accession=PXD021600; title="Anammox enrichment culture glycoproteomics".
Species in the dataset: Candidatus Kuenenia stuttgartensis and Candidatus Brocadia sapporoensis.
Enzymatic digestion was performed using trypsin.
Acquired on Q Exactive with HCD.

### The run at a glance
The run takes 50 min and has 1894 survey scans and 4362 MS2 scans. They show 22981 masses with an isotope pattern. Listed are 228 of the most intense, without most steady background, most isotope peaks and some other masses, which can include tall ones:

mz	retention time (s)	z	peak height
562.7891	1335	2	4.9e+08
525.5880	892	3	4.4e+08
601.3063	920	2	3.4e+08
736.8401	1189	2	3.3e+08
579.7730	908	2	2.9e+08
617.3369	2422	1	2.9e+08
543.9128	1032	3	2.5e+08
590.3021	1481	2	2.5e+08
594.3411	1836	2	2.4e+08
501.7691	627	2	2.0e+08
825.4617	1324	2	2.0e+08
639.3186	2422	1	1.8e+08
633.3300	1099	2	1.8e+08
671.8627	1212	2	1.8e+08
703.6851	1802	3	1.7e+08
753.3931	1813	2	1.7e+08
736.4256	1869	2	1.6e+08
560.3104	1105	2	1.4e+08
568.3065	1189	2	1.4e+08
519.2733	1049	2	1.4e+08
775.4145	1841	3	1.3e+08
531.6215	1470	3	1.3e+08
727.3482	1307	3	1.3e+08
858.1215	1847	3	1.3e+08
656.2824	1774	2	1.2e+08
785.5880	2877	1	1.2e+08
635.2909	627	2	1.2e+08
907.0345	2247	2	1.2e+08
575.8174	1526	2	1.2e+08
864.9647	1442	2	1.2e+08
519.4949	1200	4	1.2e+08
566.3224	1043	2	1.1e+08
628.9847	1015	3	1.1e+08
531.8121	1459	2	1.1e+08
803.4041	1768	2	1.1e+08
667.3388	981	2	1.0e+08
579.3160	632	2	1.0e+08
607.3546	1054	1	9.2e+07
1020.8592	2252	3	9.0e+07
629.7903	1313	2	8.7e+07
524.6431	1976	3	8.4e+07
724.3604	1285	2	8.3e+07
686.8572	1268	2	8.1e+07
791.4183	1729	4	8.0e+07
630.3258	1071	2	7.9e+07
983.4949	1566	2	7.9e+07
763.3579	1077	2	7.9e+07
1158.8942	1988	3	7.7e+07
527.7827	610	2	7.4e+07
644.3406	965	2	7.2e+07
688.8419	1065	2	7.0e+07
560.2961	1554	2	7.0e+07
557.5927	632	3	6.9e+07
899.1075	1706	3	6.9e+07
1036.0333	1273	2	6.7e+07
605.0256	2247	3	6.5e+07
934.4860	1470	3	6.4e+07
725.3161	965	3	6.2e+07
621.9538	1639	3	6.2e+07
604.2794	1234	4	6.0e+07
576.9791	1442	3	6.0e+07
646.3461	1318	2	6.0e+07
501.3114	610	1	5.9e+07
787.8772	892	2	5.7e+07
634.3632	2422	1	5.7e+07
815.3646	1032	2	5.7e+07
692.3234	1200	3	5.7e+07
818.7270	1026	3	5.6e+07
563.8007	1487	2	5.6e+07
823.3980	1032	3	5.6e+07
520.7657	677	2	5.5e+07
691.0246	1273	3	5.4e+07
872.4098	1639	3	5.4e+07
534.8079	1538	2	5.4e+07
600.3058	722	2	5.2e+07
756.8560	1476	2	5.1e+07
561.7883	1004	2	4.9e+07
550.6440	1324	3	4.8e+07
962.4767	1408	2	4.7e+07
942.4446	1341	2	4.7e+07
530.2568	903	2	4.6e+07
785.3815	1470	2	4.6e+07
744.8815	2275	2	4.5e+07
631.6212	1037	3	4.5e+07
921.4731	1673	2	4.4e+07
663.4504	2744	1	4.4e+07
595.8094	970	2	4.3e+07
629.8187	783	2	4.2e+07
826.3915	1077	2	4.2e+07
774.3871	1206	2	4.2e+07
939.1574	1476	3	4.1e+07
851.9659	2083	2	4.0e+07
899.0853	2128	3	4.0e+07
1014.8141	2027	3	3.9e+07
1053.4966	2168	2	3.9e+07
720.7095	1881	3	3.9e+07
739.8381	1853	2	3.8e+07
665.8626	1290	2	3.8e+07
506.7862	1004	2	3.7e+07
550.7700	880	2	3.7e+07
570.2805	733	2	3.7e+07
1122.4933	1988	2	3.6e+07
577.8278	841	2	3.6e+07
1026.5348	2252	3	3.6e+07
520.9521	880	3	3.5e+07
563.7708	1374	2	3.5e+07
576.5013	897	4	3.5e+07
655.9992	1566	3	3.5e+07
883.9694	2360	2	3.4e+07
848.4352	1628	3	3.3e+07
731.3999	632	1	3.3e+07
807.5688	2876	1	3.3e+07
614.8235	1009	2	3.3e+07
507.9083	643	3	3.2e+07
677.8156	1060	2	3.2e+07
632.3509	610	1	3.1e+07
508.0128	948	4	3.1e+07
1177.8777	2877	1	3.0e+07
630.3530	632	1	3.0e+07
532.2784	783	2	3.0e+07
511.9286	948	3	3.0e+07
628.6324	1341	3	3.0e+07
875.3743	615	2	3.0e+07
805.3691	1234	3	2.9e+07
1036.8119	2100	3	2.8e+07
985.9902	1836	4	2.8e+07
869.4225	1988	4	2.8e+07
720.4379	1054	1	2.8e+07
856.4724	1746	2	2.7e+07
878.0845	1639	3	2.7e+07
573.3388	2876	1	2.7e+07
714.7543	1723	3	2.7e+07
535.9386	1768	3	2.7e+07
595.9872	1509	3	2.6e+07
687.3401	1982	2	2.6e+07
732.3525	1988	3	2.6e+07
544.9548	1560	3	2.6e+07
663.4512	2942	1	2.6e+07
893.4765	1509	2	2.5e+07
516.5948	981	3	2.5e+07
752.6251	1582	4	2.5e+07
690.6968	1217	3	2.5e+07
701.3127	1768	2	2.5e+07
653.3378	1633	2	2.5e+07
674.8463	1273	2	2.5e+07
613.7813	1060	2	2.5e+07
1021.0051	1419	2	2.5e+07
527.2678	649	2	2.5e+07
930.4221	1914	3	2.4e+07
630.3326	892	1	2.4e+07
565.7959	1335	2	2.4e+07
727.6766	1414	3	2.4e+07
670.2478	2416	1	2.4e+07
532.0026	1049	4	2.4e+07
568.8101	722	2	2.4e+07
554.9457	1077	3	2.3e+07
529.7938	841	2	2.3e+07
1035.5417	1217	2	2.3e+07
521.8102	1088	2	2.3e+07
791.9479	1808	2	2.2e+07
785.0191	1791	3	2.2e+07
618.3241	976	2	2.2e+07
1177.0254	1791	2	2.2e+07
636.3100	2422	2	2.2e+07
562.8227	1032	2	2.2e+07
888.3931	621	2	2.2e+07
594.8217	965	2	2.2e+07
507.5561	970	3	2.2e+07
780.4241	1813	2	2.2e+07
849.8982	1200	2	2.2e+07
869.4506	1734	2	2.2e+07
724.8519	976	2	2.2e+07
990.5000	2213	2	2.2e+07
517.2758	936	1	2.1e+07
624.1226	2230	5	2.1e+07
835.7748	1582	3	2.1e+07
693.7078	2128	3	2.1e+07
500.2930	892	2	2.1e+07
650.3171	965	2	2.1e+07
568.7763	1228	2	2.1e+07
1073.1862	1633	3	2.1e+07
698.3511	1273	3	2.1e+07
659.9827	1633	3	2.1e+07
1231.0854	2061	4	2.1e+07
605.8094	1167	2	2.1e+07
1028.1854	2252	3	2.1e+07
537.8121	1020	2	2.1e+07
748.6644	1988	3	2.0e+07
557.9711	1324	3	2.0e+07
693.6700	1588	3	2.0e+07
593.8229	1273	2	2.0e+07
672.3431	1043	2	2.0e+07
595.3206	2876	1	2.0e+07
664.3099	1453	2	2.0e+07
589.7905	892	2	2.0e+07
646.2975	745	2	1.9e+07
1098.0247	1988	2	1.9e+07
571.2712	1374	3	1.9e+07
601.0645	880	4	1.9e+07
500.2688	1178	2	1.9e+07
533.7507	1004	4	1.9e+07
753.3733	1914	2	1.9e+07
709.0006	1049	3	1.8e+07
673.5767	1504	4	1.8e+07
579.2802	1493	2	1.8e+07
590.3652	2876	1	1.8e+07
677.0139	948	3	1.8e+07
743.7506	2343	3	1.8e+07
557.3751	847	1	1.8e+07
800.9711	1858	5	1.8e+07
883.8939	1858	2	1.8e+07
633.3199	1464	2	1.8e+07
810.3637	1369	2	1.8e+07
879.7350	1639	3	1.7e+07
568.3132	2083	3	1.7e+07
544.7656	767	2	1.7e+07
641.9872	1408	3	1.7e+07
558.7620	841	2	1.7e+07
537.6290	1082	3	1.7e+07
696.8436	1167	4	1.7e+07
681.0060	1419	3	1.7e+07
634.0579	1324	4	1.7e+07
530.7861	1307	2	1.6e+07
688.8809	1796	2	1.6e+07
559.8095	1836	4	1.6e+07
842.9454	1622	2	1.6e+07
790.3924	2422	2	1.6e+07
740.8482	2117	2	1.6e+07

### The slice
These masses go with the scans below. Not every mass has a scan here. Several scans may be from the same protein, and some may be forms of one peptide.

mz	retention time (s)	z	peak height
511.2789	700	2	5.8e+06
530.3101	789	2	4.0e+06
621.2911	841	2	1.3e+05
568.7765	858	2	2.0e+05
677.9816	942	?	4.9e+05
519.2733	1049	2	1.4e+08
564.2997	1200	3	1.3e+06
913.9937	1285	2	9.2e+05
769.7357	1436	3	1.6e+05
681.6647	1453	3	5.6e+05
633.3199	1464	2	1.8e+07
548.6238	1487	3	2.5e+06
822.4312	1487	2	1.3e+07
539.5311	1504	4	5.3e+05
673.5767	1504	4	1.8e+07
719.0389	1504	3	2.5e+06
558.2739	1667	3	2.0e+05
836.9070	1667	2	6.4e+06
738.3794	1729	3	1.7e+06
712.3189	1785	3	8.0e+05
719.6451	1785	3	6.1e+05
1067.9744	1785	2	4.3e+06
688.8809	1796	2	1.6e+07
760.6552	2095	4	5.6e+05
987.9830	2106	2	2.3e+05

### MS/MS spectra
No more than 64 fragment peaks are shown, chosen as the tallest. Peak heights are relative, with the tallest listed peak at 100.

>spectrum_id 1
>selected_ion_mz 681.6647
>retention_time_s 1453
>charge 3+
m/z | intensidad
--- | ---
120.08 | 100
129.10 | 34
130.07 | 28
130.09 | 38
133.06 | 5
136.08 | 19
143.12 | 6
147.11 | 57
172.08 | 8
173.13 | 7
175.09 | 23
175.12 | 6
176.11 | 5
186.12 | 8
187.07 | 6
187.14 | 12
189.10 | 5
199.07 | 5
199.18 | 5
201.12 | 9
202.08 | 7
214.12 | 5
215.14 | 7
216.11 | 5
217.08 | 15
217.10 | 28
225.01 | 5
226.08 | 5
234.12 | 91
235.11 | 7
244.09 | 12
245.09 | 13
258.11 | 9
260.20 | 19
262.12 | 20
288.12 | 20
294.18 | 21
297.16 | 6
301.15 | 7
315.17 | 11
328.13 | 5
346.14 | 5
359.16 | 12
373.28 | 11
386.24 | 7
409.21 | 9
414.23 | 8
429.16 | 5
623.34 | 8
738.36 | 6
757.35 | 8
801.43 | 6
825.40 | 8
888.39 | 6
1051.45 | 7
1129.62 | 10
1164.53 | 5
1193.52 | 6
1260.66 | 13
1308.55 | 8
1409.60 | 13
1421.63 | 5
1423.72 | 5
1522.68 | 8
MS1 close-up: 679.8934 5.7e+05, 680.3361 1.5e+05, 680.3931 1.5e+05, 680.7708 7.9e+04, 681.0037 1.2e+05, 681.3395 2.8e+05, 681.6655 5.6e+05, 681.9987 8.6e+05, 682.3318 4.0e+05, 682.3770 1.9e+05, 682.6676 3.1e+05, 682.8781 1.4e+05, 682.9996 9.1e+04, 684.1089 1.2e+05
Peptide call: NFTDAAYMATRPESDLIK
ID confidence: probable, 90%
Protein: Conserved hypothetical (Monoheme) protein (KSMBR1_1462, Q1PZF0, Kuenenia stuttgartiensis)
Annotation: 120.08 = imm(F); 129.10 = y1-H2O; 130.09 = y1-NH3; 136.08 = imm(Y); 147.11 = y1; 187.07 = DA internal; 187.14 = y3++; 199.07 = TD-H2O internal; 217.08 = TD internal; 234.12 = a2; 235.11 = AY internal; 245.09 = b2-NH3; 258.11 = DAA internal; 260.20 = y2; 262.12 = b2; 288.12 = TDA internal; 346.14 = b3-NH3; 359.16 = TDAA internal; 373.28 = y3; 429.16 = PESD internal; 801.43 = y7; 1129.62 = y10; 1260.66 = y11; 1423.72 = y12
Probably co-isolated: LSNVLSSSVDQSSNTIDFK (3+, m/z 681.01): 201.12 = b2; 294.18 = y2; 315.17 = b3; 409.21 = y3; 414.23 = b4; 623.34 = y5

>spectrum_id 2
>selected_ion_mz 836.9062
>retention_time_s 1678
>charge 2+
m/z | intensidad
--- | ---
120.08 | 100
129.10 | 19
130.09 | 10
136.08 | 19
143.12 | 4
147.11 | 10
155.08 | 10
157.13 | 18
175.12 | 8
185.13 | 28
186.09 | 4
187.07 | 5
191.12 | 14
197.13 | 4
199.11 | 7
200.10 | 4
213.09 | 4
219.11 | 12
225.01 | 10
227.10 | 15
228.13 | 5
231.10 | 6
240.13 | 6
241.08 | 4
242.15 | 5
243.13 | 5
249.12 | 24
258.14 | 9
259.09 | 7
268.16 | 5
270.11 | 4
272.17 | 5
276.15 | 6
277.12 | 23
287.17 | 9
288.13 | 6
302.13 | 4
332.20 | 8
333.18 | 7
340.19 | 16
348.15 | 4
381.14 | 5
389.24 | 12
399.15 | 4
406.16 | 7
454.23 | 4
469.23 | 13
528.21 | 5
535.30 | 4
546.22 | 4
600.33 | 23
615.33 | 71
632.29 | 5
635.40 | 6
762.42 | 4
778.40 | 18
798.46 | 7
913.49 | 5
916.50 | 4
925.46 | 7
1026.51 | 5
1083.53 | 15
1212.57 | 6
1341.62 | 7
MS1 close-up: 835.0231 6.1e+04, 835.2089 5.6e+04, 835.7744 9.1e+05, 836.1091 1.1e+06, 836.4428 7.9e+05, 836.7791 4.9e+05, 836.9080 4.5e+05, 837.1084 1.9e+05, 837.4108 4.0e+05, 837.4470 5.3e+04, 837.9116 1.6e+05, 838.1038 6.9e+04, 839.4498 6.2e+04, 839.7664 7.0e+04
Peptide call: IAFEEGTFYPELEK
ID confidence: secure, 99%
Protein: Hemerythrin-like domain-containing protein (KsCSTR_33310, Q1Q4G9, Kuenenia stuttgartiensis)
Annotation: 120.08 = imm(F); 129.10 = y1-H2O; 130.09 = y1-NH3; 136.08 = imm(Y); 147.11 = y1; 157.13 = a2; 185.13 = b2; 187.07 = EG internal; 191.12 = AF-CO internal; 199.11 = PE-CO internal; 219.11 = AF internal; 227.10 = PE internal; 231.10 = EE-CO internal; 241.08 = EE-H2O internal; 243.13 = EL internal; 249.12 = TF internal; 258.14 = y2-H2O; 259.09 = EE internal; 276.15 = y2; 277.12 = FE internal; 332.20 = b3; 340.19 = PEL internal; 348.15 = AFE internal; 389.24 = y3; 406.16 = FEE internal; 454.23 = y7-H2O++; 469.23 = PELE internal; 615.33 = y5; 778.40 = y6; 925.46 = y7; 1026.51 = y8; 1083.53 = y9; 1212.57 = y10; 1341.62 = y11
Probably co-isolated: LQGHVNINTATEAQLAMLPGIGEK (3+, m/z 835.77): 242.15 = b2; 333.18 = y3; 535.30 = b5; 600.33 = y6; 762.42 = b7

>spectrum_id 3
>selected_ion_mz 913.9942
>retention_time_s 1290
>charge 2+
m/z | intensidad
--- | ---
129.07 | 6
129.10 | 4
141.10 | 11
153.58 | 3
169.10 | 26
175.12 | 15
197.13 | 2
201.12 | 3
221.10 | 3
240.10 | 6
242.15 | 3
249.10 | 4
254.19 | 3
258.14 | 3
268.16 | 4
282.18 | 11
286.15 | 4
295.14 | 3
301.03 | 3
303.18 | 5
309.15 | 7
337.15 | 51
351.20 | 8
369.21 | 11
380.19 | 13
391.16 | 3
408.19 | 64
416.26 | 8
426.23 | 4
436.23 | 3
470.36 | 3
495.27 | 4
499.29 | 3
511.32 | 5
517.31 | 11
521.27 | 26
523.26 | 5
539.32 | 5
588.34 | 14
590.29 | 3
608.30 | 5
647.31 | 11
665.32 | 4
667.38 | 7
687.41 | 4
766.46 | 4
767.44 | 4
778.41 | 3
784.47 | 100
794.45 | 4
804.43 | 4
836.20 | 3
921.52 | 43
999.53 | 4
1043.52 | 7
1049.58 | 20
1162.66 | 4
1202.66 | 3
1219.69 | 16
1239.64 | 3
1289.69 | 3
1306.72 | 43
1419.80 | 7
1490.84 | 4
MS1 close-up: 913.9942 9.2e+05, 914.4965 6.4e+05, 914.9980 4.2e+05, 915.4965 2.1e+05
Peptide call: [Gln->pyro-Glu]-QQPALSGLQHPVATLQR
ID confidence: secure, 99%
Protein: Small heat shock protein C2 (hspC, Q1Q416, Kuenenia stuttgartiensis)
Annotation: 141.10 = PA-CO internal; 169.10 = PA internal; 175.12 = y1; 197.13 = PV internal; 201.12 = LS internal; 240.10 = b2; 242.15 = LQ internal; 258.14 = LSG internal; 268.16 = PVA internal; 282.18 = PAL internal; 286.15 = y2-NH3; 303.18 = y2; 309.15 = a3; 337.15 = b3; 369.21 = PALS internal; 380.19 = a4; 391.16 = b4-NH3; 408.19 = b4; 416.26 = y3; 426.23 = PALSG internal; 436.23 = GLQH internal; 517.31 = y4; 521.27 = b5; 539.32 = PALSGL internal; 588.34 = y5; 590.29 = b6-H2O; 608.30 = b6; 647.31 = b7-H2O; 665.32 = b7; 687.41 = y6; 766.46 = y7-H2O; 767.44 = y7-NH3; 778.41 = b8; 784.47 = y7; 794.45 = y15++; 921.52 = y8; 1043.52 = b10; 1049.58 = y9; 1162.66 = y10; 1202.66 = y11-NH3; 1219.69 = y11; 1239.64 = b12; 1289.69 = y12-NH3; 1306.72 = y12; 1419.80 = y13; 1490.84 = y14

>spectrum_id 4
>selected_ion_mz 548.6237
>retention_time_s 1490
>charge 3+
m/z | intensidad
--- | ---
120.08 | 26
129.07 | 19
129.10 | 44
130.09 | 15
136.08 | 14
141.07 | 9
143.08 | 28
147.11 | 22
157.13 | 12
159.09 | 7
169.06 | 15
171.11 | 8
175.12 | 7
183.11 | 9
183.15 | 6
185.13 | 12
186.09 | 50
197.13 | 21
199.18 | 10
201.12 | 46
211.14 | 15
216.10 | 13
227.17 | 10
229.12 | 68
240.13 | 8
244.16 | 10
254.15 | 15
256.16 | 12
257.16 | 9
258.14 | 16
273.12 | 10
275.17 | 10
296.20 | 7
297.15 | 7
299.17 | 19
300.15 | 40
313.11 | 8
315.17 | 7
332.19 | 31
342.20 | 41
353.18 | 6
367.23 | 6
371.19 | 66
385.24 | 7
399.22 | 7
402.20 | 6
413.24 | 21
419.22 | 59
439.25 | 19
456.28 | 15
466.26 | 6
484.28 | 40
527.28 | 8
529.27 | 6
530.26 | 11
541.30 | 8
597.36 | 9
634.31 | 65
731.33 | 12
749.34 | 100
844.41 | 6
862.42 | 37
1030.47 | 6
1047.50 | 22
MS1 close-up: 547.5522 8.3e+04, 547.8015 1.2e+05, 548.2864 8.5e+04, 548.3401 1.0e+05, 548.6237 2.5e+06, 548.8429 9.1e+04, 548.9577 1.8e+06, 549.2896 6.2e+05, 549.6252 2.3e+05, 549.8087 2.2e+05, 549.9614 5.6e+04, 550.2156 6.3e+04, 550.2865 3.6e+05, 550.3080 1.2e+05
Peptide call: AAIDLLGQIDSQSGQK
ID confidence: secure, 99%
Protein: Hemerythrin-like domain-containing protein (KsCSTR_33310, Q1Q4G9, Kuenenia stuttgartiensis)
Annotation: 129.10 = y1-H2O; 130.09 = y1-NH3; 143.08 = b2; 147.11 = y1; 157.13 = AI-CO internal; 171.11 = LG internal; 185.13 = AI internal; 186.09 = GQ internal; 199.18 = LL-CO internal; 201.12 = ID-CO internal; 216.10 = SQ internal; 227.17 = LL internal; 229.12 = ID internal; 256.16 = b3; 257.16 = y2-H2O; 258.14 = y2-NH3; 273.12 = QSG internal; 275.17 = y2; 299.17 = LGQ internal; 300.15 = AID internal; 315.17 = y3-NH3; 332.19 = y3; 342.20 = IDL internal; 353.18 = b4-H2O; 371.19 = b4; 399.22 = DLLG internal; 402.20 = y4-NH3; 413.24 = AIDL internal; 419.22 = y4; 456.28 = a5; 466.26 = b5-H2O; 484.28 = b5; 529.27 = y5-H2O; 530.26 = y5-NH3; 597.36 = b6; 634.31 = y6; 731.33 = y7-H2O; 749.34 = y7; 844.41 = y8-H2O; 862.42 = y8; 1030.47 = y10-NH3; 1047.50 = y10

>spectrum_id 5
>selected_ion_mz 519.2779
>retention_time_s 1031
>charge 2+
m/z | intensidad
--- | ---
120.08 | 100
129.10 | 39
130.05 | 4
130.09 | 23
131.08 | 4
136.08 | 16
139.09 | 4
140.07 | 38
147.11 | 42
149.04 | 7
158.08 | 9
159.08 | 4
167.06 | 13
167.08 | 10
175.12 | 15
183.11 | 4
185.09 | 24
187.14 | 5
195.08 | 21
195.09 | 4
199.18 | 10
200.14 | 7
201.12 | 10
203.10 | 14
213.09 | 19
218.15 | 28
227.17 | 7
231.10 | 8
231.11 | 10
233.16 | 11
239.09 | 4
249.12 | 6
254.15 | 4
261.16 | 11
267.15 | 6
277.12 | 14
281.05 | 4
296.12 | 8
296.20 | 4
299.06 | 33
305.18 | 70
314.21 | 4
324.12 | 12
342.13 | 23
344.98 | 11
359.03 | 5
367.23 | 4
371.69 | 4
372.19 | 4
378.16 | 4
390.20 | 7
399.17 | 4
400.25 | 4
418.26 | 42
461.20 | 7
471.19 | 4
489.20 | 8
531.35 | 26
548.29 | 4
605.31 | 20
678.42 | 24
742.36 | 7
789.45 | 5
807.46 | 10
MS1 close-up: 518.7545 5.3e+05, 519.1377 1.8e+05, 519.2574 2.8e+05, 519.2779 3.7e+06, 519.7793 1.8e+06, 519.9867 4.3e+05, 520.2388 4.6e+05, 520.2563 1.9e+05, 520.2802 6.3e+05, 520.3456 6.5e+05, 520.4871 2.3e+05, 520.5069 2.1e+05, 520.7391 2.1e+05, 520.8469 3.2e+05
Peptide call: ETEFLISAK
ID confidence: secure, 99%
Protein: Conserved hypothetical (Monoheme) protein (KSMBR1_1462, Q1PZF0, Kuenenia stuttgartiensis)
Annotation: 120.08 = imm(F); 129.10 = y1-H2O; 130.09 = y1-NH3; 131.08 = SA-CO internal; 147.11 = y1; 159.08 = SA internal; 199.18 = LI-CO internal; 200.14 = y2-H2O; 201.12 = y2-NH3; 203.10 = a2; 213.09 = b2-H2O; 218.15 = y2; 227.17 = LI internal; 231.10 = b2; 233.16 = FL-CO internal; 249.12 = EF-CO internal; 261.16 = FL internal; 277.12 = EF internal; 296.20 = LIS-H2O internal; 305.18 = y3; 314.21 = LIS internal; 342.13 = b3-H2O; 372.19 = EFL-H2O internal; 378.16 = TEF internal; 390.20 = EFL internal; 400.25 = y4-H2O; 418.26 = y4; 489.20 = b4-H2O; 531.35 = y5; 678.42 = y6; 789.45 = y7-H2O; 807.46 = y7

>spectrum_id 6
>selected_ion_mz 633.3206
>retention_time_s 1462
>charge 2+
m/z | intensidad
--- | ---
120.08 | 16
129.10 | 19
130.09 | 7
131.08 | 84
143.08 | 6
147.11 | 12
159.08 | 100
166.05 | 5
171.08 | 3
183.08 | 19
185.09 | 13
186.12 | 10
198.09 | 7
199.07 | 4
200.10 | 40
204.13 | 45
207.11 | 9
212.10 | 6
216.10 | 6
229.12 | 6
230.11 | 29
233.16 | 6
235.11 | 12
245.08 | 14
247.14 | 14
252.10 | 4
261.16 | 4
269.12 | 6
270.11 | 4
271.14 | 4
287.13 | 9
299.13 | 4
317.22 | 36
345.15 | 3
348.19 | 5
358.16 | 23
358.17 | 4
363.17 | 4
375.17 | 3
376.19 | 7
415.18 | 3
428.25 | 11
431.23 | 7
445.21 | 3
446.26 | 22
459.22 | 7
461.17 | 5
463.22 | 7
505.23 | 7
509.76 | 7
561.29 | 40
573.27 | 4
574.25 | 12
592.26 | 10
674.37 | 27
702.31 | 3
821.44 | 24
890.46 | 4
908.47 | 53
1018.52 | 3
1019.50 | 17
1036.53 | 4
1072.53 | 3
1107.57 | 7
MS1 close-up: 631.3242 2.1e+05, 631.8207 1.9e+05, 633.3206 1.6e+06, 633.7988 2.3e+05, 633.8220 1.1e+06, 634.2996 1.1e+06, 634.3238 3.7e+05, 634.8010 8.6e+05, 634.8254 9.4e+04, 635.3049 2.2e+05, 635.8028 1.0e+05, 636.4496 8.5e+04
Peptide call: SAAQSFIDELGK
ID confidence: secure, 99%
Protein: Hemerythrin-like domain-containing protein (KsCSTR_33310, Q1Q4G9, Kuenenia stuttgartiensis)
Annotation: 120.08 = imm(F); 129.10 = y1-H2O; 130.09 = y1-NH3; 131.08 = a2; 143.08 = AA internal; 147.11 = y1; 159.08 = b2; 186.12 = y2-H2O; 198.09 = QS-H2O internal; 200.10 = AQ internal; 204.13 = y2; 207.11 = SF-CO internal; 212.10 = b3-H2O; 216.10 = QS internal; 229.12 = ID internal; 230.11 = b3; 233.16 = FI-CO internal; 235.11 = SF internal; 245.08 = DE internal; 261.16 = FI internal; 269.12 = AQS-H2O internal; 271.14 = AAQ internal; 287.13 = AQS internal; 317.22 = y3; 345.15 = QSF-H2O internal; 348.19 = SFI internal; 358.16 = IDE internal; 358.17 = b4; 363.17 = QSF internal; 376.19 = FID internal; 415.18 = DELG internal; 428.25 = y4-H2O; 445.21 = b5; 446.26 = y4; 463.22 = SFID internal; 505.23 = FIDE internal; 509.76 = y9-H2O++; 561.29 = y5; 674.37 = y6; 821.44 = y7; 890.46 = y8-H2O; 908.47 = y8; 1018.52 = y9-H2O; 1019.50 = y9-NH3; 1036.53 = y9; 1107.57 = y10

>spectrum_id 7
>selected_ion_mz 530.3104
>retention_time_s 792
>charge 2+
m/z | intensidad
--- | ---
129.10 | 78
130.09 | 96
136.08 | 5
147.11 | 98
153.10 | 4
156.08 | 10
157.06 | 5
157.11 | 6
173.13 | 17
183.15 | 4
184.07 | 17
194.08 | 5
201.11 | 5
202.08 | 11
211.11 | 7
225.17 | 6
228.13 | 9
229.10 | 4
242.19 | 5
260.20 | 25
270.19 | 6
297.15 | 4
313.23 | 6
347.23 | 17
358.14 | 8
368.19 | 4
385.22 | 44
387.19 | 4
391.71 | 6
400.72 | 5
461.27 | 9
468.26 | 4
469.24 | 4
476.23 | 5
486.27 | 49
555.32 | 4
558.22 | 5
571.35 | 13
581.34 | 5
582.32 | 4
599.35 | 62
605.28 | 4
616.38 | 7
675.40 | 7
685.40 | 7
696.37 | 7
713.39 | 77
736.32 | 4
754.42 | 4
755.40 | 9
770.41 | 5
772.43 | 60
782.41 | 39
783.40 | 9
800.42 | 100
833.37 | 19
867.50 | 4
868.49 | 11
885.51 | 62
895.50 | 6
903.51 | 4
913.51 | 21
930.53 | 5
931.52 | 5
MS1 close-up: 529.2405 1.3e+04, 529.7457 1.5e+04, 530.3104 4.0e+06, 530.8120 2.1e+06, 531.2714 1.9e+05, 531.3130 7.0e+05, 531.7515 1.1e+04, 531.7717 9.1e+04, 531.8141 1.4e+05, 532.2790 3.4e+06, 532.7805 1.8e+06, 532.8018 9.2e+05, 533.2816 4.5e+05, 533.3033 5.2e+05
Peptide call: RLDTLNSLK
ID confidence: secure, 99%
Protein: Hemerythrin-like domain-containing protein (KsCSTR_33310, Q1Q4G9, Kuenenia stuttgartiensis)
Annotation: 129.10 = y1-H2O; 130.09 = y1-NH3; 147.11 = y1; 184.07 = NS-H2O internal; 202.08 = NS internal; 228.13 = LN internal; 242.19 = y2-H2O; 260.20 = y2; 270.19 = b2; 347.23 = y3; 368.19 = b3-NH3; 385.22 = b3; 391.71 = b7-H2O++; 400.72 = b7++; 461.27 = y4; 468.26 = b4-H2O; 469.24 = b4-NH3; 486.27 = b4; 571.35 = a5; 581.34 = b5-H2O; 582.32 = b5-NH3; 599.35 = b5; 675.40 = y6; 685.40 = a6; 696.37 = b6-NH3; 713.39 = b6; 772.43 = a7; 782.41 = b7-H2O; 783.40 = b7-NH3; 800.42 = b7; 885.51 = a8; 895.50 = b8-H2O; 903.51 = y8; 913.51 = b8

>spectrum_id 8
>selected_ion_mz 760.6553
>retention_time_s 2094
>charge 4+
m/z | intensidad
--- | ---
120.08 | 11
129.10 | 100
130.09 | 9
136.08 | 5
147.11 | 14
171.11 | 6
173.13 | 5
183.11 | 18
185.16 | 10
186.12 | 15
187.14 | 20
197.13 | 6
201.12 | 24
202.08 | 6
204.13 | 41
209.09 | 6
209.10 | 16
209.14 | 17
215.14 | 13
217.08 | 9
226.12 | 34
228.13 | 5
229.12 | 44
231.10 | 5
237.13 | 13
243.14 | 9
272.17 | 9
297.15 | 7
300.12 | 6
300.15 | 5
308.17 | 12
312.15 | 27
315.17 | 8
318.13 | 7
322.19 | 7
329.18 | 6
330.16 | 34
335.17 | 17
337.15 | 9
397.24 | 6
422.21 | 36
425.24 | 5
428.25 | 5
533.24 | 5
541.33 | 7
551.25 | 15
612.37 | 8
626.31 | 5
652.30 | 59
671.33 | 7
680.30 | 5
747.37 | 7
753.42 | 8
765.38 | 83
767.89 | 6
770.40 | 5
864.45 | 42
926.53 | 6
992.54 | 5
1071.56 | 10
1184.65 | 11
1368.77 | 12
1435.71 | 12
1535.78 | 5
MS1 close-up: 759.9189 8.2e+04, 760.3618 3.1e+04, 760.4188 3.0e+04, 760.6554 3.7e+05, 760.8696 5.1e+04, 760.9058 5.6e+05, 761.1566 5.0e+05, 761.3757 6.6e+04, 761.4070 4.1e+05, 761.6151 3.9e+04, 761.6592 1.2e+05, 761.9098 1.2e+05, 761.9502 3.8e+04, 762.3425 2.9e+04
Peptide call: LDTLNSLKDALLAHVAEENKVITESMGK
ID confidence: secure, 99%
Protein: Hemerythrin-like domain-containing protein (KsCSTR_33310, Q1Q4G9, Kuenenia stuttgartiensis)
Annotation: 129.10 = y1-H2O; 130.09 = y1-NH3; 147.11 = y1; 171.11 = VA internal; 186.12 = y2-H2O; 187.14 = TL-CO internal; 197.13 = TL-H2O internal; 201.12 = a2; 202.08 = NS internal; 204.13 = y2; 209.10 = AH internal; 209.14 = HV-CO internal; 215.14 = TL internal; 217.08 = DT internal; 228.13 = LN internal; 229.12 = b2; 231.10 = TE internal; 237.13 = HV internal; 243.14 = NK internal; 297.15 = LNS-H2O internal; 300.12 = TES-H2O internal; 300.15 = DAL internal; 308.17 = AHV internal; 312.15 = b3-H2O; 315.17 = LNS internal; 318.13 = TES internal; 322.19 = LAH internal; 329.18 = TLN internal; 330.16 = b3; 335.17 = y3; 422.21 = y4; 425.24 = b4-H2O; 428.25 = LNSL internal; 533.24 = y5-H2O; 551.25 = y5; 626.31 = b6-H2O; 652.30 = y6; 747.37 = y7-H2O; 753.42 = b14++; 765.38 = y7; 767.89 = y14++; 864.45 = y8; 992.54 = y9; 1071.56 = b10; 1184.65 = b11; 1368.77 = b13; 1435.71 = y13

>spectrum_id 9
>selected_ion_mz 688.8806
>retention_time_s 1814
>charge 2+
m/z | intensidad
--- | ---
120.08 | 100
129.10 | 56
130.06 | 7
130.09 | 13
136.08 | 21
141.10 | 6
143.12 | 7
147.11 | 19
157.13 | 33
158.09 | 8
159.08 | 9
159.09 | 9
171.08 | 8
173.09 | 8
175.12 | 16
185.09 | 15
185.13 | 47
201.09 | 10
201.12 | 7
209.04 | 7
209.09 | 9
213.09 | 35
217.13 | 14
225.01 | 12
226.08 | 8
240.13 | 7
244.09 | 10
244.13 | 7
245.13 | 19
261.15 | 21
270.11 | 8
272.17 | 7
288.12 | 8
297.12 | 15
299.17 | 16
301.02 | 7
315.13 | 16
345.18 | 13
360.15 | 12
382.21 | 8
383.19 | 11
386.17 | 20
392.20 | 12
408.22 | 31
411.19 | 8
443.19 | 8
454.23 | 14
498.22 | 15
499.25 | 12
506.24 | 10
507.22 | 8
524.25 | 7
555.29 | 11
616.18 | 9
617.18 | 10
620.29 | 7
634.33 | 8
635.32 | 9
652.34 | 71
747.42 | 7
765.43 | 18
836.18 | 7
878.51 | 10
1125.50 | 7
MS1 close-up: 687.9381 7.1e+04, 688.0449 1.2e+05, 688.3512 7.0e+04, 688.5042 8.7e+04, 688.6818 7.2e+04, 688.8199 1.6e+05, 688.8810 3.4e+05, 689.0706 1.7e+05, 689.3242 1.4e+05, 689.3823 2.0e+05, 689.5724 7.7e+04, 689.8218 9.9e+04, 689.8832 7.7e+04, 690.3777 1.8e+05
Peptide call: IAENALLPFFNK
ID confidence: secure, 99%
Protein: Hemerythrin-like domain-containing protein (KsCSTR_33310, Q1Q4G9, Kuenenia stuttgartiensis)
Annotation: 120.08 = imm(F); 129.10 = y1-H2O; 130.09 = y1-NH3; 147.11 = y1; 157.13 = a2; 173.09 = AE-CO internal; 185.13 = b2; 201.09 = AE internal; 217.13 = PF-CO internal; 226.08 = EN-H2O internal; 244.09 = EN internal; 244.13 = y2-NH3; 245.13 = PF internal; 261.15 = y2; 297.12 = AEN-H2O internal; 299.17 = NAL internal; 315.13 = AEN internal; 386.17 = AENA internal; 392.20 = PFF internal; 408.22 = y3; 411.19 = b4-NH3; 499.25 = b5; 506.24 = PFFN internal; 555.29 = y4; 635.32 = y5-NH3; 652.34 = y5; 765.43 = y6; 878.51 = y7

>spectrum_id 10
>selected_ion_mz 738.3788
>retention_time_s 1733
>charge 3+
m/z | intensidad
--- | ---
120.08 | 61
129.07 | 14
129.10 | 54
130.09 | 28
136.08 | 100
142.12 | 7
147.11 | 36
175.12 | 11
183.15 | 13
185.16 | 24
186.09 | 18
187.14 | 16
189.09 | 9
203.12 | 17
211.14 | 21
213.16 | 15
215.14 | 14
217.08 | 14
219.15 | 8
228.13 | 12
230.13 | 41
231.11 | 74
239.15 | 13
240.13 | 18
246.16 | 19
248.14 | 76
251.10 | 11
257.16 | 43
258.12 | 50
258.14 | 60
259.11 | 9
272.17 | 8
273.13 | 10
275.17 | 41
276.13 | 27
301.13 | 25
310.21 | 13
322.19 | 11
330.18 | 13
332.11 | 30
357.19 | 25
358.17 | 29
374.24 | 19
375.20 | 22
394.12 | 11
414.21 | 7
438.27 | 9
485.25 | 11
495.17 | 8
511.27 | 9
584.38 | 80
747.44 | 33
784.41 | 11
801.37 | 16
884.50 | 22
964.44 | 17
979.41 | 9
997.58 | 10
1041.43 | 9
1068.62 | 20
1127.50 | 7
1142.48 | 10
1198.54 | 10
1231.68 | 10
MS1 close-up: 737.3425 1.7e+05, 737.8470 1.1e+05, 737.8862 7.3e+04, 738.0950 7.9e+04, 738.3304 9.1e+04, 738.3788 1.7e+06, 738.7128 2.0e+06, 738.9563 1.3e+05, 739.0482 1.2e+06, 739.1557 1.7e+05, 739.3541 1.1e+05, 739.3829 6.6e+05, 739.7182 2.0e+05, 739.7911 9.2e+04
Peptide call: QFVLTDDYYALHYPLVQK
ID confidence: secure, 99%
Protein: Flagellar assembly factor FliW (fliW, Q1Q2S4, Kuenenia stuttgartiensis)
Annotation: 120.08 = imm(F); 129.10 = y1-H2O; 130.09 = y1-NH3; 136.08 = imm(Y); 147.11 = y1; 183.15 = PL-CO internal; 185.16 = VL-CO internal; 187.14 = LT-CO internal; 189.09 = TD-CO internal; 211.14 = PL internal; 213.16 = VL internal; 215.14 = LT internal; 217.08 = TD internal; 228.13 = VQ internal; 248.14 = a2; 257.16 = y2-H2O; 258.12 = b2-H2O; 258.14 = y2-NH3; 259.11 = b2-NH3; 273.13 = HY-CO internal; 275.17 = y2; 276.13 = b2; 301.13 = HY internal; 310.21 = PLV internal; 322.19 = ALH internal; 332.11 = TDD internal; 357.19 = b3-H2O; 358.17 = b3-NH3; 374.24 = y3; 375.20 = b3; 394.12 = DDY internal; 414.21 = LHY internal; 438.27 = PLVQ internal; 485.25 = YALH internal; 495.17 = TDDY internal; 511.27 = LHYP internal; 584.38 = y5; 747.44 = y6; 801.37 = b7-H2O; 884.50 = y7; 964.44 = b8-H2O; 997.58 = y8; 1068.62 = y9; 1127.50 = b9-H2O; 1198.54 = b10-H2O; 1231.68 = y10

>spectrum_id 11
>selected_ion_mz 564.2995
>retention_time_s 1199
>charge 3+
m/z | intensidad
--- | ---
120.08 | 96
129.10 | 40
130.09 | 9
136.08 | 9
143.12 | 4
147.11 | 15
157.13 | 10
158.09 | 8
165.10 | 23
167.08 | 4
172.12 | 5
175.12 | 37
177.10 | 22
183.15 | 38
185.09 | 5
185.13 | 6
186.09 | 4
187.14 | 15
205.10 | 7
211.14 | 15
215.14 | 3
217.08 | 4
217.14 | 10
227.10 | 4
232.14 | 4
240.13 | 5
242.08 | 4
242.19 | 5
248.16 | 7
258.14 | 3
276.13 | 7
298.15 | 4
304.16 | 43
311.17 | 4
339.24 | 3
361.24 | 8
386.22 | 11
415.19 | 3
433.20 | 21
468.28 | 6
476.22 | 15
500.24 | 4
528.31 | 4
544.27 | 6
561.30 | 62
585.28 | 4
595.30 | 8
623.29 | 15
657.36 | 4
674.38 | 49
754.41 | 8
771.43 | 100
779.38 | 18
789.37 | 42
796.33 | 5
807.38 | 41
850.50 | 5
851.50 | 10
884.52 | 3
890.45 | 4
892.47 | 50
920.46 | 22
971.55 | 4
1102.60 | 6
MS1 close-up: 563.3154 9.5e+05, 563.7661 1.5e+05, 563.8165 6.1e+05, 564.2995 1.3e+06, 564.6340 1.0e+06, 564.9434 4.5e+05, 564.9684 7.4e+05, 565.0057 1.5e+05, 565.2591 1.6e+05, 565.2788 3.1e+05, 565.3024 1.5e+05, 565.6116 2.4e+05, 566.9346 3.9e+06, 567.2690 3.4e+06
Peptide call: GFDRFPSLPLKEER
ID confidence: secure, 99%
Protein: Small heat shock protein C2 (hspC, Q1Q416, Kuenenia stuttgartiensis)
Annotation: 120.08 = imm(F); 158.09 = y1-NH3; 167.08 = PS-H2O internal; 175.12 = y1; 177.10 = a2; 183.15 = LP-CO internal; 185.09 = PS internal; 205.10 = b2; 211.14 = LP internal; 240.13 = KE-H2O internal; 242.19 = LK internal; 258.14 = KE internal; 304.16 = y2; 339.24 = PLK internal; 386.22 = y6++; 415.19 = y3-H2O; 433.20 = y3; 468.28 = PLKE internal; 476.22 = b4; 544.27 = y4-NH3; 561.30 = y4; 595.30 = a5; 623.29 = b5; 657.36 = y5-NH3; 674.38 = y5; 754.41 = y6-NH3; 771.43 = y6; 779.38 = a7; 789.37 = b7-H2O; 807.38 = b7; 884.52 = y7; 892.47 = a8; 920.46 = b8; 971.55 = y8

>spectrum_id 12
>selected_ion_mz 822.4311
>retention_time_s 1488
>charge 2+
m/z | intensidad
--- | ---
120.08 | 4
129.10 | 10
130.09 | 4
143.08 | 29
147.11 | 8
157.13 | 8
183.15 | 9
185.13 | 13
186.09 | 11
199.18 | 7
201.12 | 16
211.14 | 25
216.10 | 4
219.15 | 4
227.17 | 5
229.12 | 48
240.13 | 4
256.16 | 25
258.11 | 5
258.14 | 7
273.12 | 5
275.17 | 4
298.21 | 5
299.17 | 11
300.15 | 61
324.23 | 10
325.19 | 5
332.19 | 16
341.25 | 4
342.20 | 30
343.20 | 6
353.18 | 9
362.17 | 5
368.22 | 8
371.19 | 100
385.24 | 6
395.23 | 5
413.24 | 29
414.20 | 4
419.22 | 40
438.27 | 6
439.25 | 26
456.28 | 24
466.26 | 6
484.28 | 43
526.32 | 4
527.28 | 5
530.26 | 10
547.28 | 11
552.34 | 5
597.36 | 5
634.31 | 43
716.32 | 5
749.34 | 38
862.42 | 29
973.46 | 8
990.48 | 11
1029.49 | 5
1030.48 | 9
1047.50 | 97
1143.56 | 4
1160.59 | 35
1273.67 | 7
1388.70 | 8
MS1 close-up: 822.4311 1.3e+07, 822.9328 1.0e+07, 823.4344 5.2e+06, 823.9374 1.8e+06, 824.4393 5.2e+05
The same neutral mass as scan 4, in a different charge state and at about the same time. The peaks in common include scan 4's y1, y2, y3, y4, y6, y7, y8 and y10.
Peptide call: AAIDLLGQIDSQSGQK
ID confidence: secure, 99%
Protein: Hemerythrin-like domain-containing protein (KsCSTR_33310, Q1Q4G9, Kuenenia stuttgartiensis)
Annotation: 129.10 = y1-H2O; 130.09 = y1-NH3; 143.08 = b2; 147.11 = y1; 157.13 = AI-CO internal; 185.13 = AI internal; 186.09 = GQ internal; 199.18 = LL-CO internal; 201.12 = ID-CO internal; 216.10 = SQ internal; 227.17 = LL internal; 229.12 = ID internal; 256.16 = b3; 258.14 = y2-NH3; 273.12 = QSG internal; 275.17 = y2; 299.17 = LGQ internal; 300.15 = AID internal; 332.19 = y3; 342.20 = IDL internal; 343.20 = a4; 353.18 = b4-H2O; 371.19 = b4; 413.24 = AIDL internal; 414.20 = GQID internal; 419.22 = y4; 456.28 = a5; 466.26 = b5-H2O; 484.28 = b5; 530.26 = y5-NH3; 547.28 = y5; 597.36 = b6; 634.31 = y6; 749.34 = y7; 862.42 = y8; 973.46 = y9-NH3; 990.48 = y9; 1029.49 = y10-H2O; 1030.48 = y10-NH3; 1047.50 = y10; 1143.56 = y11-NH3; 1160.59 = y11; 1273.67 = y12; 1388.70 = y13

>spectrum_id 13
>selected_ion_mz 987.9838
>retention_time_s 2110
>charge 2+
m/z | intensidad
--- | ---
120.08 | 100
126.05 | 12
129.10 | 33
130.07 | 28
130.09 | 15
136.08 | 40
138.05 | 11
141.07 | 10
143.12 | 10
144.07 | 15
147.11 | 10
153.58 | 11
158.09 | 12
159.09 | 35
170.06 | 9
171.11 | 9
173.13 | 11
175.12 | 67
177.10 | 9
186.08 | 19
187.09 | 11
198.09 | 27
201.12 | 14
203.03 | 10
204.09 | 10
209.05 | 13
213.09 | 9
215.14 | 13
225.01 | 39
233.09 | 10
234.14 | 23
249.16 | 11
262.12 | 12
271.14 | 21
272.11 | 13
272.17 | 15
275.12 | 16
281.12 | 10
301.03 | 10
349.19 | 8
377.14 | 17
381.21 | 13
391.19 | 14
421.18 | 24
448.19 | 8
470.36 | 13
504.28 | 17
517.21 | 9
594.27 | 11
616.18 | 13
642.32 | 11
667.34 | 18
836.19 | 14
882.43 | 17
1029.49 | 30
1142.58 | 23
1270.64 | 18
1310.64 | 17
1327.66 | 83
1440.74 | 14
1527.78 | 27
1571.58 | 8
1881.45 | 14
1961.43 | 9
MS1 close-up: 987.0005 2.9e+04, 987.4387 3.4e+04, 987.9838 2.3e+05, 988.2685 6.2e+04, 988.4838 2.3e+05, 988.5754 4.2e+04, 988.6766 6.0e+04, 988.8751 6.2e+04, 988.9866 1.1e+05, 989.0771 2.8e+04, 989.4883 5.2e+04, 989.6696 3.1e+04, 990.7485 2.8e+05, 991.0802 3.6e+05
Peptide call: GTGMTSLGQLFNTYITDR
ID confidence: secure, 99%
Protein: DUF1559 domain-containing protein (KSMBR1_1565, A0A2C9CE69, Kuenenia stuttgartiensis)
Annotation: 120.08 = imm(F); 136.08 = imm(Y); 141.07 = b2-H2O; 143.12 = LG-CO internal; 158.09 = y1-NH3; 171.11 = LG internal; 173.13 = SL-CO internal; 175.12 = y1; 198.09 = b3-H2O; 201.12 = SL internal; 215.14 = IT internal; 233.09 = MT internal; 262.12 = FN internal; 391.19 = y3; 448.19 = b5; 504.28 = y4; 517.21 = b6-H2O; 667.34 = y5; 882.43 = y7; 1029.49 = y8; 1142.58 = y9; 1270.64 = y10; 1310.64 = y11-NH3; 1327.66 = y11; 1440.74 = y12; 1527.78 = y13

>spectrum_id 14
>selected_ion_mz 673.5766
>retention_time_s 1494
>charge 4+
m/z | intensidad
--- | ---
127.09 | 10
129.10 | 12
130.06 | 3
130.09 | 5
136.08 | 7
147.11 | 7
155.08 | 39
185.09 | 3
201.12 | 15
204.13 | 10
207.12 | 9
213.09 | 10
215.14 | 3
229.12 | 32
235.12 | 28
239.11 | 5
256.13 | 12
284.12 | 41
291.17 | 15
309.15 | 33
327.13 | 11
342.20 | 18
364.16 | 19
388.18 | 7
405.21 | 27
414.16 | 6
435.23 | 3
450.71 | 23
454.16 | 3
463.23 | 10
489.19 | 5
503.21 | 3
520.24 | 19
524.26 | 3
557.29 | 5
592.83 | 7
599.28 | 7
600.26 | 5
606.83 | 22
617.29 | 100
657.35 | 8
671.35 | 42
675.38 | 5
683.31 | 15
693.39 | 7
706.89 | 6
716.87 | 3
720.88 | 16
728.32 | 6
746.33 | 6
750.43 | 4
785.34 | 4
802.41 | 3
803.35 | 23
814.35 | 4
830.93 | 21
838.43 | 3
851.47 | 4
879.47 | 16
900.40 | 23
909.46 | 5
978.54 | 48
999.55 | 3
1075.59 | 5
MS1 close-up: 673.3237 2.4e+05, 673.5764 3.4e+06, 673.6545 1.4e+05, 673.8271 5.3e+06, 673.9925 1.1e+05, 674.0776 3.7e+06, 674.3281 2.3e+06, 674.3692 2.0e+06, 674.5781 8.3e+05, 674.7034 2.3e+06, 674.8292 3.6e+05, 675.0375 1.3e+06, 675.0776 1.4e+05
Peptide call: not identified

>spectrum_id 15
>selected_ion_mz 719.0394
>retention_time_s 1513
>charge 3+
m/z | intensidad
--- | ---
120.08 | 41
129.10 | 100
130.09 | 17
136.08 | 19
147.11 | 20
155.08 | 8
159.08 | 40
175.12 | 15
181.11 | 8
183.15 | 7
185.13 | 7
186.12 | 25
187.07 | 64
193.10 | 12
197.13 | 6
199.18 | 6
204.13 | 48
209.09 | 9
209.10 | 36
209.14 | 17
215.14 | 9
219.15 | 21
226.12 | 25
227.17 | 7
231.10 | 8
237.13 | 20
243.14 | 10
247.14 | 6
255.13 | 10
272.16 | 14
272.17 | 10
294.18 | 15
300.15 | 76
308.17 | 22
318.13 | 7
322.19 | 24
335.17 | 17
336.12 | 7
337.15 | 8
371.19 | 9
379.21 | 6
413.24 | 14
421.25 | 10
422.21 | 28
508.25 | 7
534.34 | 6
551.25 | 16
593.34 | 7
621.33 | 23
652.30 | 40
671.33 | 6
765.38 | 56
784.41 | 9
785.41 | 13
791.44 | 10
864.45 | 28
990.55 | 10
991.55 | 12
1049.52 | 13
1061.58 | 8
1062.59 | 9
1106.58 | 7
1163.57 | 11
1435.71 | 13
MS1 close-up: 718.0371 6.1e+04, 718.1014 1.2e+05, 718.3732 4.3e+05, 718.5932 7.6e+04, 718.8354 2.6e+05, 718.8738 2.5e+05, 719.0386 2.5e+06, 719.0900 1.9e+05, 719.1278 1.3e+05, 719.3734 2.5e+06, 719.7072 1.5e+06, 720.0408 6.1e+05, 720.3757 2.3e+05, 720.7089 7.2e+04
Against scan 8, this peptide measures about 884.50 Da lighter. Recurring here: that scan's y2, y3, y4, y5, y6, y7, y8 and y13. Shifted by that mass: that scan's b10 to 187.07 (b2 here), b11 to 300.15 (b3 here).
Peptide call: DALLAHVAEENKVITESMGK
ID confidence: secure, 99%
Protein: Hemerythrin-like domain-containing protein (KsCSTR_33310, Q1Q4G9, Kuenenia stuttgartiensis)
Annotation: 129.10 = y1-H2O; 130.09 = y1-NH3; 147.11 = y1; 159.08 = a2; 181.11 = AH-CO internal; 185.13 = AL internal; 186.12 = y2-H2O; 187.07 = b2; 197.13 = IT-H2O internal; 199.18 = LL-CO internal; 204.13 = y2; 209.10 = AH internal; 209.14 = HV-CO internal; 215.14 = IT internal; 227.17 = LL internal; 231.10 = TE internal; 237.13 = HV internal; 243.14 = NK internal; 272.16 = a3; 300.15 = b3; 308.17 = AHV internal; 318.13 = TES internal; 322.19 = LAH internal; 335.17 = y3; 379.21 = AHVA internal; 413.24 = b4; 421.25 = LAHV internal; 422.21 = y4; 551.25 = y5; 593.34 = a6; 621.33 = b6; 652.30 = y6; 765.38 = y7; 791.44 = b8; 864.45 = y8; 1049.52 = b10; 1106.58 = y10; 1163.57 = b11; 1435.71 = y13

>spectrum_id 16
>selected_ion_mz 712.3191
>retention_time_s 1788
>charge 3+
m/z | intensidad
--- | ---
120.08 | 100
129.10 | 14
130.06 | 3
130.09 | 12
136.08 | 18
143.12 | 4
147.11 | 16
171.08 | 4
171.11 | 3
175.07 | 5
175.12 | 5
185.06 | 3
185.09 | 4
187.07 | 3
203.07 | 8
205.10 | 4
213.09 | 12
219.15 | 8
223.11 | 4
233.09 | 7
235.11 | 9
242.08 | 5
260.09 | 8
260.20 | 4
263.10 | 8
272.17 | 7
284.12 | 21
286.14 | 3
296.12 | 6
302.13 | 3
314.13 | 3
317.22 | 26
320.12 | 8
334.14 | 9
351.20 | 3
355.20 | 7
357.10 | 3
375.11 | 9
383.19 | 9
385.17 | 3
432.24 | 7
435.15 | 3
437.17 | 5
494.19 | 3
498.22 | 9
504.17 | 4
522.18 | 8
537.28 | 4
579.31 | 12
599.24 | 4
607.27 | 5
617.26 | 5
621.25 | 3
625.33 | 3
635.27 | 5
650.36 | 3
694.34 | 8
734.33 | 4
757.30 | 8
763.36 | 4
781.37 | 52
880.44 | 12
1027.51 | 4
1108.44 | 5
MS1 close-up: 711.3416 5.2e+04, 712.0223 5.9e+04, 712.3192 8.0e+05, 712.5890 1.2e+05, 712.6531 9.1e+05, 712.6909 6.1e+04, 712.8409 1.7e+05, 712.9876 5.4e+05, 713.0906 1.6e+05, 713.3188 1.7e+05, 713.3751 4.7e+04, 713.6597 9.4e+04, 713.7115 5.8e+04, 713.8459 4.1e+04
Peptide call: YSTPDAVDSGDFVSDFDGIK
ID confidence: secure, 99%
Protein: Hemerythrin-like domain-containing protein (KsCSTR_33310, Q1Q4G9, Kuenenia stuttgartiensis)
Annotation: 120.08 = imm(F); 129.10 = y1-H2O; 130.09 = y1-NH3; 136.08 = imm(Y); 143.12 = AV-CO internal; 147.11 = y1; 171.11 = AV internal; 175.07 = DS-CO internal; 185.06 = DS-H2O internal; 185.09 = PD-CO internal; 187.07 = DA internal; 203.07 = DS internal; 213.09 = PD internal; 223.11 = a2; 233.09 = b2-H2O; 235.11 = DF-CO internal; 242.08 = DSG-H2O internal; 260.09 = DSG internal; 260.20 = y2; 263.10 = DF internal; 284.12 = PDA internal; 286.14 = STP internal; 296.12 = TPD-H2O internal; 302.13 = VDS internal; 314.13 = TPD internal; 317.22 = y3; 320.12 = GDF internal; 334.14 = b3-H2O; 375.11 = DSGD internal; 383.19 = PDAV internal; 385.17 = TPDA internal; 432.24 = y4; 435.15 = DFDG internal; 498.22 = PDAVD internal; 579.31 = y5; 607.27 = a6; 617.26 = b6-H2O; 635.27 = b6; 694.34 = y6; 734.33 = b7; 763.36 = y7-H2O; 781.37 = y7; 880.44 = y8; 1027.51 = y9; 1108.44 = b11

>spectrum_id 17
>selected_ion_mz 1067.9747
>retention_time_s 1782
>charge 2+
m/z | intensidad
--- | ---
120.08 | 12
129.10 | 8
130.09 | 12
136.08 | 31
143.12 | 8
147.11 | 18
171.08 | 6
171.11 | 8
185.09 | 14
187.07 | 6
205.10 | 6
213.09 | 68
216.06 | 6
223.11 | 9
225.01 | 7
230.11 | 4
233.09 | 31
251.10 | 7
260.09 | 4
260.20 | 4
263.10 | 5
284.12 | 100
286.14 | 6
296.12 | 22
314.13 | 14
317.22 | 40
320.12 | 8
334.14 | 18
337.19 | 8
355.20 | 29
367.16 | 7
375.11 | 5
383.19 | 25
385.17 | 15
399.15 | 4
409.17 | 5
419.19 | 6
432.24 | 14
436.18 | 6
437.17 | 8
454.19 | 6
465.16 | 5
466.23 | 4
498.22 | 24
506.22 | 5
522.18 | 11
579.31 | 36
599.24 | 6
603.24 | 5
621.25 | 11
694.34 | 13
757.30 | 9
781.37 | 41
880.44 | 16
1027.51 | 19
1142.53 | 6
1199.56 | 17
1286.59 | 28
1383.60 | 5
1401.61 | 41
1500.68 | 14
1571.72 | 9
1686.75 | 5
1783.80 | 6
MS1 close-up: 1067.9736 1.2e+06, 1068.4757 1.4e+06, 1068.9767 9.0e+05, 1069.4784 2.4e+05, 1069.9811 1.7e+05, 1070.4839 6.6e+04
Same neutral mass as scan 16, in a different charge state and at about the same time. The peaks in common include scan 16's y2, y3, y4, y5, y6, y7, y8 and y9.
Peptide call: YSTPDAVDSGDFVSDFDGIK
ID confidence: secure, 99%
Protein: Hemerythrin-like domain-containing protein (KsCSTR_33310, Q1Q4G9, Kuenenia stuttgartiensis)
Annotation: 120.08 = imm(F); 129.10 = y1-H2O; 130.09 = y1-NH3; 136.08 = imm(Y); 143.12 = AV-CO internal; 147.11 = y1; 171.11 = AV internal; 185.09 = PD-CO internal; 187.07 = DA internal; 213.09 = PD internal; 223.11 = a2; 233.09 = b2-H2O; 251.10 = b2; 260.09 = DSG internal; 260.20 = y2; 263.10 = DF internal; 284.12 = PDA internal; 286.14 = STP internal; 296.12 = TPD-H2O internal; 314.13 = TPD internal; 317.22 = y3; 320.12 = GDF internal; 334.14 = b3-H2O; 375.11 = DSGD internal; 383.19 = PDAV internal; 385.17 = TPDA internal; 419.19 = GDFV internal; 432.24 = y4; 465.16 = SDFD internal; 498.22 = PDAVD internal; 579.31 = y5; 694.34 = y6; 781.37 = y7; 880.44 = y8; 1027.51 = y9; 1142.53 = y10; 1199.56 = y11; 1286.59 = y12; 1383.60 = y13-H2O; 1401.61 = y13; 1500.68 = y14; 1571.72 = y15; 1686.75 = y16; 1783.80 = y17

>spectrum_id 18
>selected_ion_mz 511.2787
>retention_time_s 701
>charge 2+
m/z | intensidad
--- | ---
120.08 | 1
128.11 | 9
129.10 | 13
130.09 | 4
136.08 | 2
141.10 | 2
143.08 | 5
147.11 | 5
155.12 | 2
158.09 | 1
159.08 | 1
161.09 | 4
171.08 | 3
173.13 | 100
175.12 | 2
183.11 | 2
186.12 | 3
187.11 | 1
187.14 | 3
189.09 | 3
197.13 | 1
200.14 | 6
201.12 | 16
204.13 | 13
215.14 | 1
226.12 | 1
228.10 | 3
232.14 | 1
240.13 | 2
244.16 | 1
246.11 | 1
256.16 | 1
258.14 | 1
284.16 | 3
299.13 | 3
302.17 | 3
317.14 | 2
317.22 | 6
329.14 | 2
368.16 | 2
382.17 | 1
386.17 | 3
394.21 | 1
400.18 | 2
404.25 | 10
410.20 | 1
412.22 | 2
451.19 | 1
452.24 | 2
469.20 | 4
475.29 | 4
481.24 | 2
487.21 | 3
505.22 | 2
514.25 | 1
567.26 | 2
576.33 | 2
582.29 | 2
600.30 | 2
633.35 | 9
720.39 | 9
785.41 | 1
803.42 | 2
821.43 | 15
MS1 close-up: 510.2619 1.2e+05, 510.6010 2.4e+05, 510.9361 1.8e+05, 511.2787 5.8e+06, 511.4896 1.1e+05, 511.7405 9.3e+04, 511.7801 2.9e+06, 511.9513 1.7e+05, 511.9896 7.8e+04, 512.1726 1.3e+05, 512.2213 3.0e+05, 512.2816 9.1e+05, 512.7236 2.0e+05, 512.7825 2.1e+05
Peptide call: SITSGTASIGK
ID confidence: secure, 99%
Protein: Conserved hypothetical (Monoheme) protein (KSMBR1_1462, Q1PZF0, Kuenenia stuttgartiensis)
Annotation: 129.10 = y1-H2O; 130.09 = y1-NH3; 147.11 = y1; 159.08 = GT internal; 161.09 = TS-CO internal; 171.08 = TS-H2O internal; 173.13 = a2; 183.11 = b2-H2O; 186.12 = y2-H2O; 187.11 = y2-NH3; 187.14 = IT-CO internal; 189.09 = TS internal; 197.13 = IT-H2O internal; 201.12 = b2; 204.13 = y2; 215.14 = IT internal; 228.10 = TSG-H2O internal; 240.13 = SIG-H2O internal; 246.11 = TSG internal; 258.14 = SIG internal; 284.16 = b3-H2O; 302.17 = b3; 317.14 = SGTA internal; 317.22 = y3; 404.25 = y4; 475.29 = y5; 576.33 = y6; 600.30 = b7-H2O; 633.35 = y7; 720.39 = y8; 803.42 = y9-H2O; 821.43 = y9

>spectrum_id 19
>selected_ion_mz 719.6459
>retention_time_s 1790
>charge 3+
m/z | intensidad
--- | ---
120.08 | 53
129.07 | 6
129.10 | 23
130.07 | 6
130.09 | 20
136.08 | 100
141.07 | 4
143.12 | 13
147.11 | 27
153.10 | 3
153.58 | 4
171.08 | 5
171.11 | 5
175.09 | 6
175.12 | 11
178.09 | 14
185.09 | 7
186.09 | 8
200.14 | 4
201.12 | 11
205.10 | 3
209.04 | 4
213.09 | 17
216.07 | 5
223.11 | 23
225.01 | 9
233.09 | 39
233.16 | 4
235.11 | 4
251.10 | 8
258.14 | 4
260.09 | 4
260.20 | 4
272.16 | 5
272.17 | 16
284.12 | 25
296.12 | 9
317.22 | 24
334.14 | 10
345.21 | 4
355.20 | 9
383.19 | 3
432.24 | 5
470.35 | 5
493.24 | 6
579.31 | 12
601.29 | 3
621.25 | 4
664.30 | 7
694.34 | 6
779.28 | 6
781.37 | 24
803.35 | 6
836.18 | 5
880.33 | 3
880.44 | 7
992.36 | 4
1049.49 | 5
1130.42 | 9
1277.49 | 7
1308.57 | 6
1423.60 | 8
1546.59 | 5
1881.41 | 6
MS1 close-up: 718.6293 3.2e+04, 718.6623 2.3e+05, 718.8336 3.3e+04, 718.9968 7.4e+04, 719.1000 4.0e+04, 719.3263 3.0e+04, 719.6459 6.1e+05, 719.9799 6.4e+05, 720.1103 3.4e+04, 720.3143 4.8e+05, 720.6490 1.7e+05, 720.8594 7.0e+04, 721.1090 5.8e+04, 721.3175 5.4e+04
Against scan 16, this peptide measures about 21.98 Da heavier. Recurring here: scan 16's y1, y2, y3, y4, y5, y6, y7 and y8. Shifted by that mass: that scan's b11 to 1130.42.
Peptide call: YSTPDAVDSGDFVSDFDGIK plus a sodium ion in place of a proton (+21.982 Da), site not determined
ID confidence: probable, 90%
Protein: Hemerythrin-like domain-containing protein (KsCSTR_33310, Q1Q4G9, Kuenenia stuttgartiensis)
Annotation: 120.08 = imm(F); 129.10 = y1-H2O; 130.09 = y1-NH3; 136.08 = imm(Y); 143.12 = AV-CO internal; 147.11 = y1; 171.11 = AV internal; 185.09 = PD-CO internal; 213.09 = PD internal; 223.11 = a2; 233.09 = b2-H2O; 251.10 = b2; 260.09 = SGD internal; 260.20 = y2; 284.12 = PDA internal; 317.22 = y3; 334.14 = b3-H2O; 383.19 = PDAV internal; 432.24 = y4; 579.31 = y5; 694.34 = y6; 781.37 = y7; 880.44 = y8; 1130.42 = b11; 1277.49 = b12; 1423.60 = y13

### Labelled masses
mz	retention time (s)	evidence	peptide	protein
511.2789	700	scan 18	SITSGTASIGK	Conserved hypothetical (Monoheme) protein (Q1PZF0)
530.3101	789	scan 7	RLDTLNSLK	Hemerythrin-like domain-containing protein (Q1Q4G9)
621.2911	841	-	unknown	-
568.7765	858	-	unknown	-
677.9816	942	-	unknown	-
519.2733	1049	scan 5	ETEFLISAK	Conserved hypothetical (Monoheme) protein (Q1PZF0)
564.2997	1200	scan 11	GFDRFPSLPLKEER	hspC
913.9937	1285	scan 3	[Gln->pyro-Glu]-QQPALSGLQHPVATLQR	hspC
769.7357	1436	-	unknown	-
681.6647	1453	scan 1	NFTDAAYMATRPESDLIK	Conserved hypothetical (Monoheme) protein (Q1PZF0)
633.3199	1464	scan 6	SAAQSFIDELGK	Hemerythrin-like domain-containing protein (Q1Q4G9)
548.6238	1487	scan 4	AAIDLLGQIDSQSGQK	Hemerythrin-like domain-containing protein (Q1Q4G9)
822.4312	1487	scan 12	AAIDLLGQIDSQSGQK	Hemerythrin-like domain-containing protein (Q1Q4G9)
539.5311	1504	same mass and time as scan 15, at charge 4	DALLAHVAEENKVITESMGK	Hemerythrin-like domain-containing protein (Q1Q4G9)
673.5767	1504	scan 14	unknown	-
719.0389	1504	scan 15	DALLAHVAEENKVITESMGK	Hemerythrin-like domain-containing protein (Q1Q4G9)
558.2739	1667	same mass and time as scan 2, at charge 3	IAFEEGTFYPELEK	Hemerythrin-like domain-containing protein (Q1Q4G9)
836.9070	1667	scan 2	IAFEEGTFYPELEK	Hemerythrin-like domain-containing protein (Q1Q4G9)
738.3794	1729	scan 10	QFVLTDDYYALHYPLVQK	fliW
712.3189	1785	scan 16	YSTPDAVDSGDFVSDFDGIK	Hemerythrin-like domain-containing protein (Q1Q4G9)
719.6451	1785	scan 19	YSTPDAVDSGDFVSDFDGIK plus a sodium ion in place of a proton (+21.982 Da), site not determined	Hemerythrin-like domain-containing protein (Q1Q4G9)
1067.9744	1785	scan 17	YSTPDAVDSGDFVSDFDGIK	Hemerythrin-like domain-containing protein (Q1Q4G9)
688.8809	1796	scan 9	IAENALLPFFNK	Hemerythrin-like domain-containing protein (Q1Q4G9)
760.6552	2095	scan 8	LDTLNSLKDALLAHVAEENKVITESMGK	Hemerythrin-like domain-containing protein (Q1Q4G9)
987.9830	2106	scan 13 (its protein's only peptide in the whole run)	GTGMTSLGQLFNTYITDR	DUF1559 domain-containing protein (A0A2C9CE69) (rests on one peptide)

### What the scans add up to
- Scans 1, 5 and 18: 3 peptides of Conserved hypothetical (Monoheme) protein (KSMBR1_1462, Q1PZF0, Kuenenia stuttgartiensis). These scans cover residues 37-45 and 77-105 of its 188 residues.
- Scans 2, 4, 6, 7, 8, 9, 12, 15, 16, 17 and 19: 8 peptides of Hemerythrin-like domain-containing protein (KsCSTR_33310, Q1Q4G9, Kuenenia stuttgartiensis). These scans cover residues 14-58, 66-109 and 116-129 of its 132 residues.
- Scans 3 and 11: 2 peptides of Small heat shock protein C2 (hspC, Q1Q416, Kuenenia stuttgartiensis). These scans cover residues 14-30 and 42-55 of its 168 residues.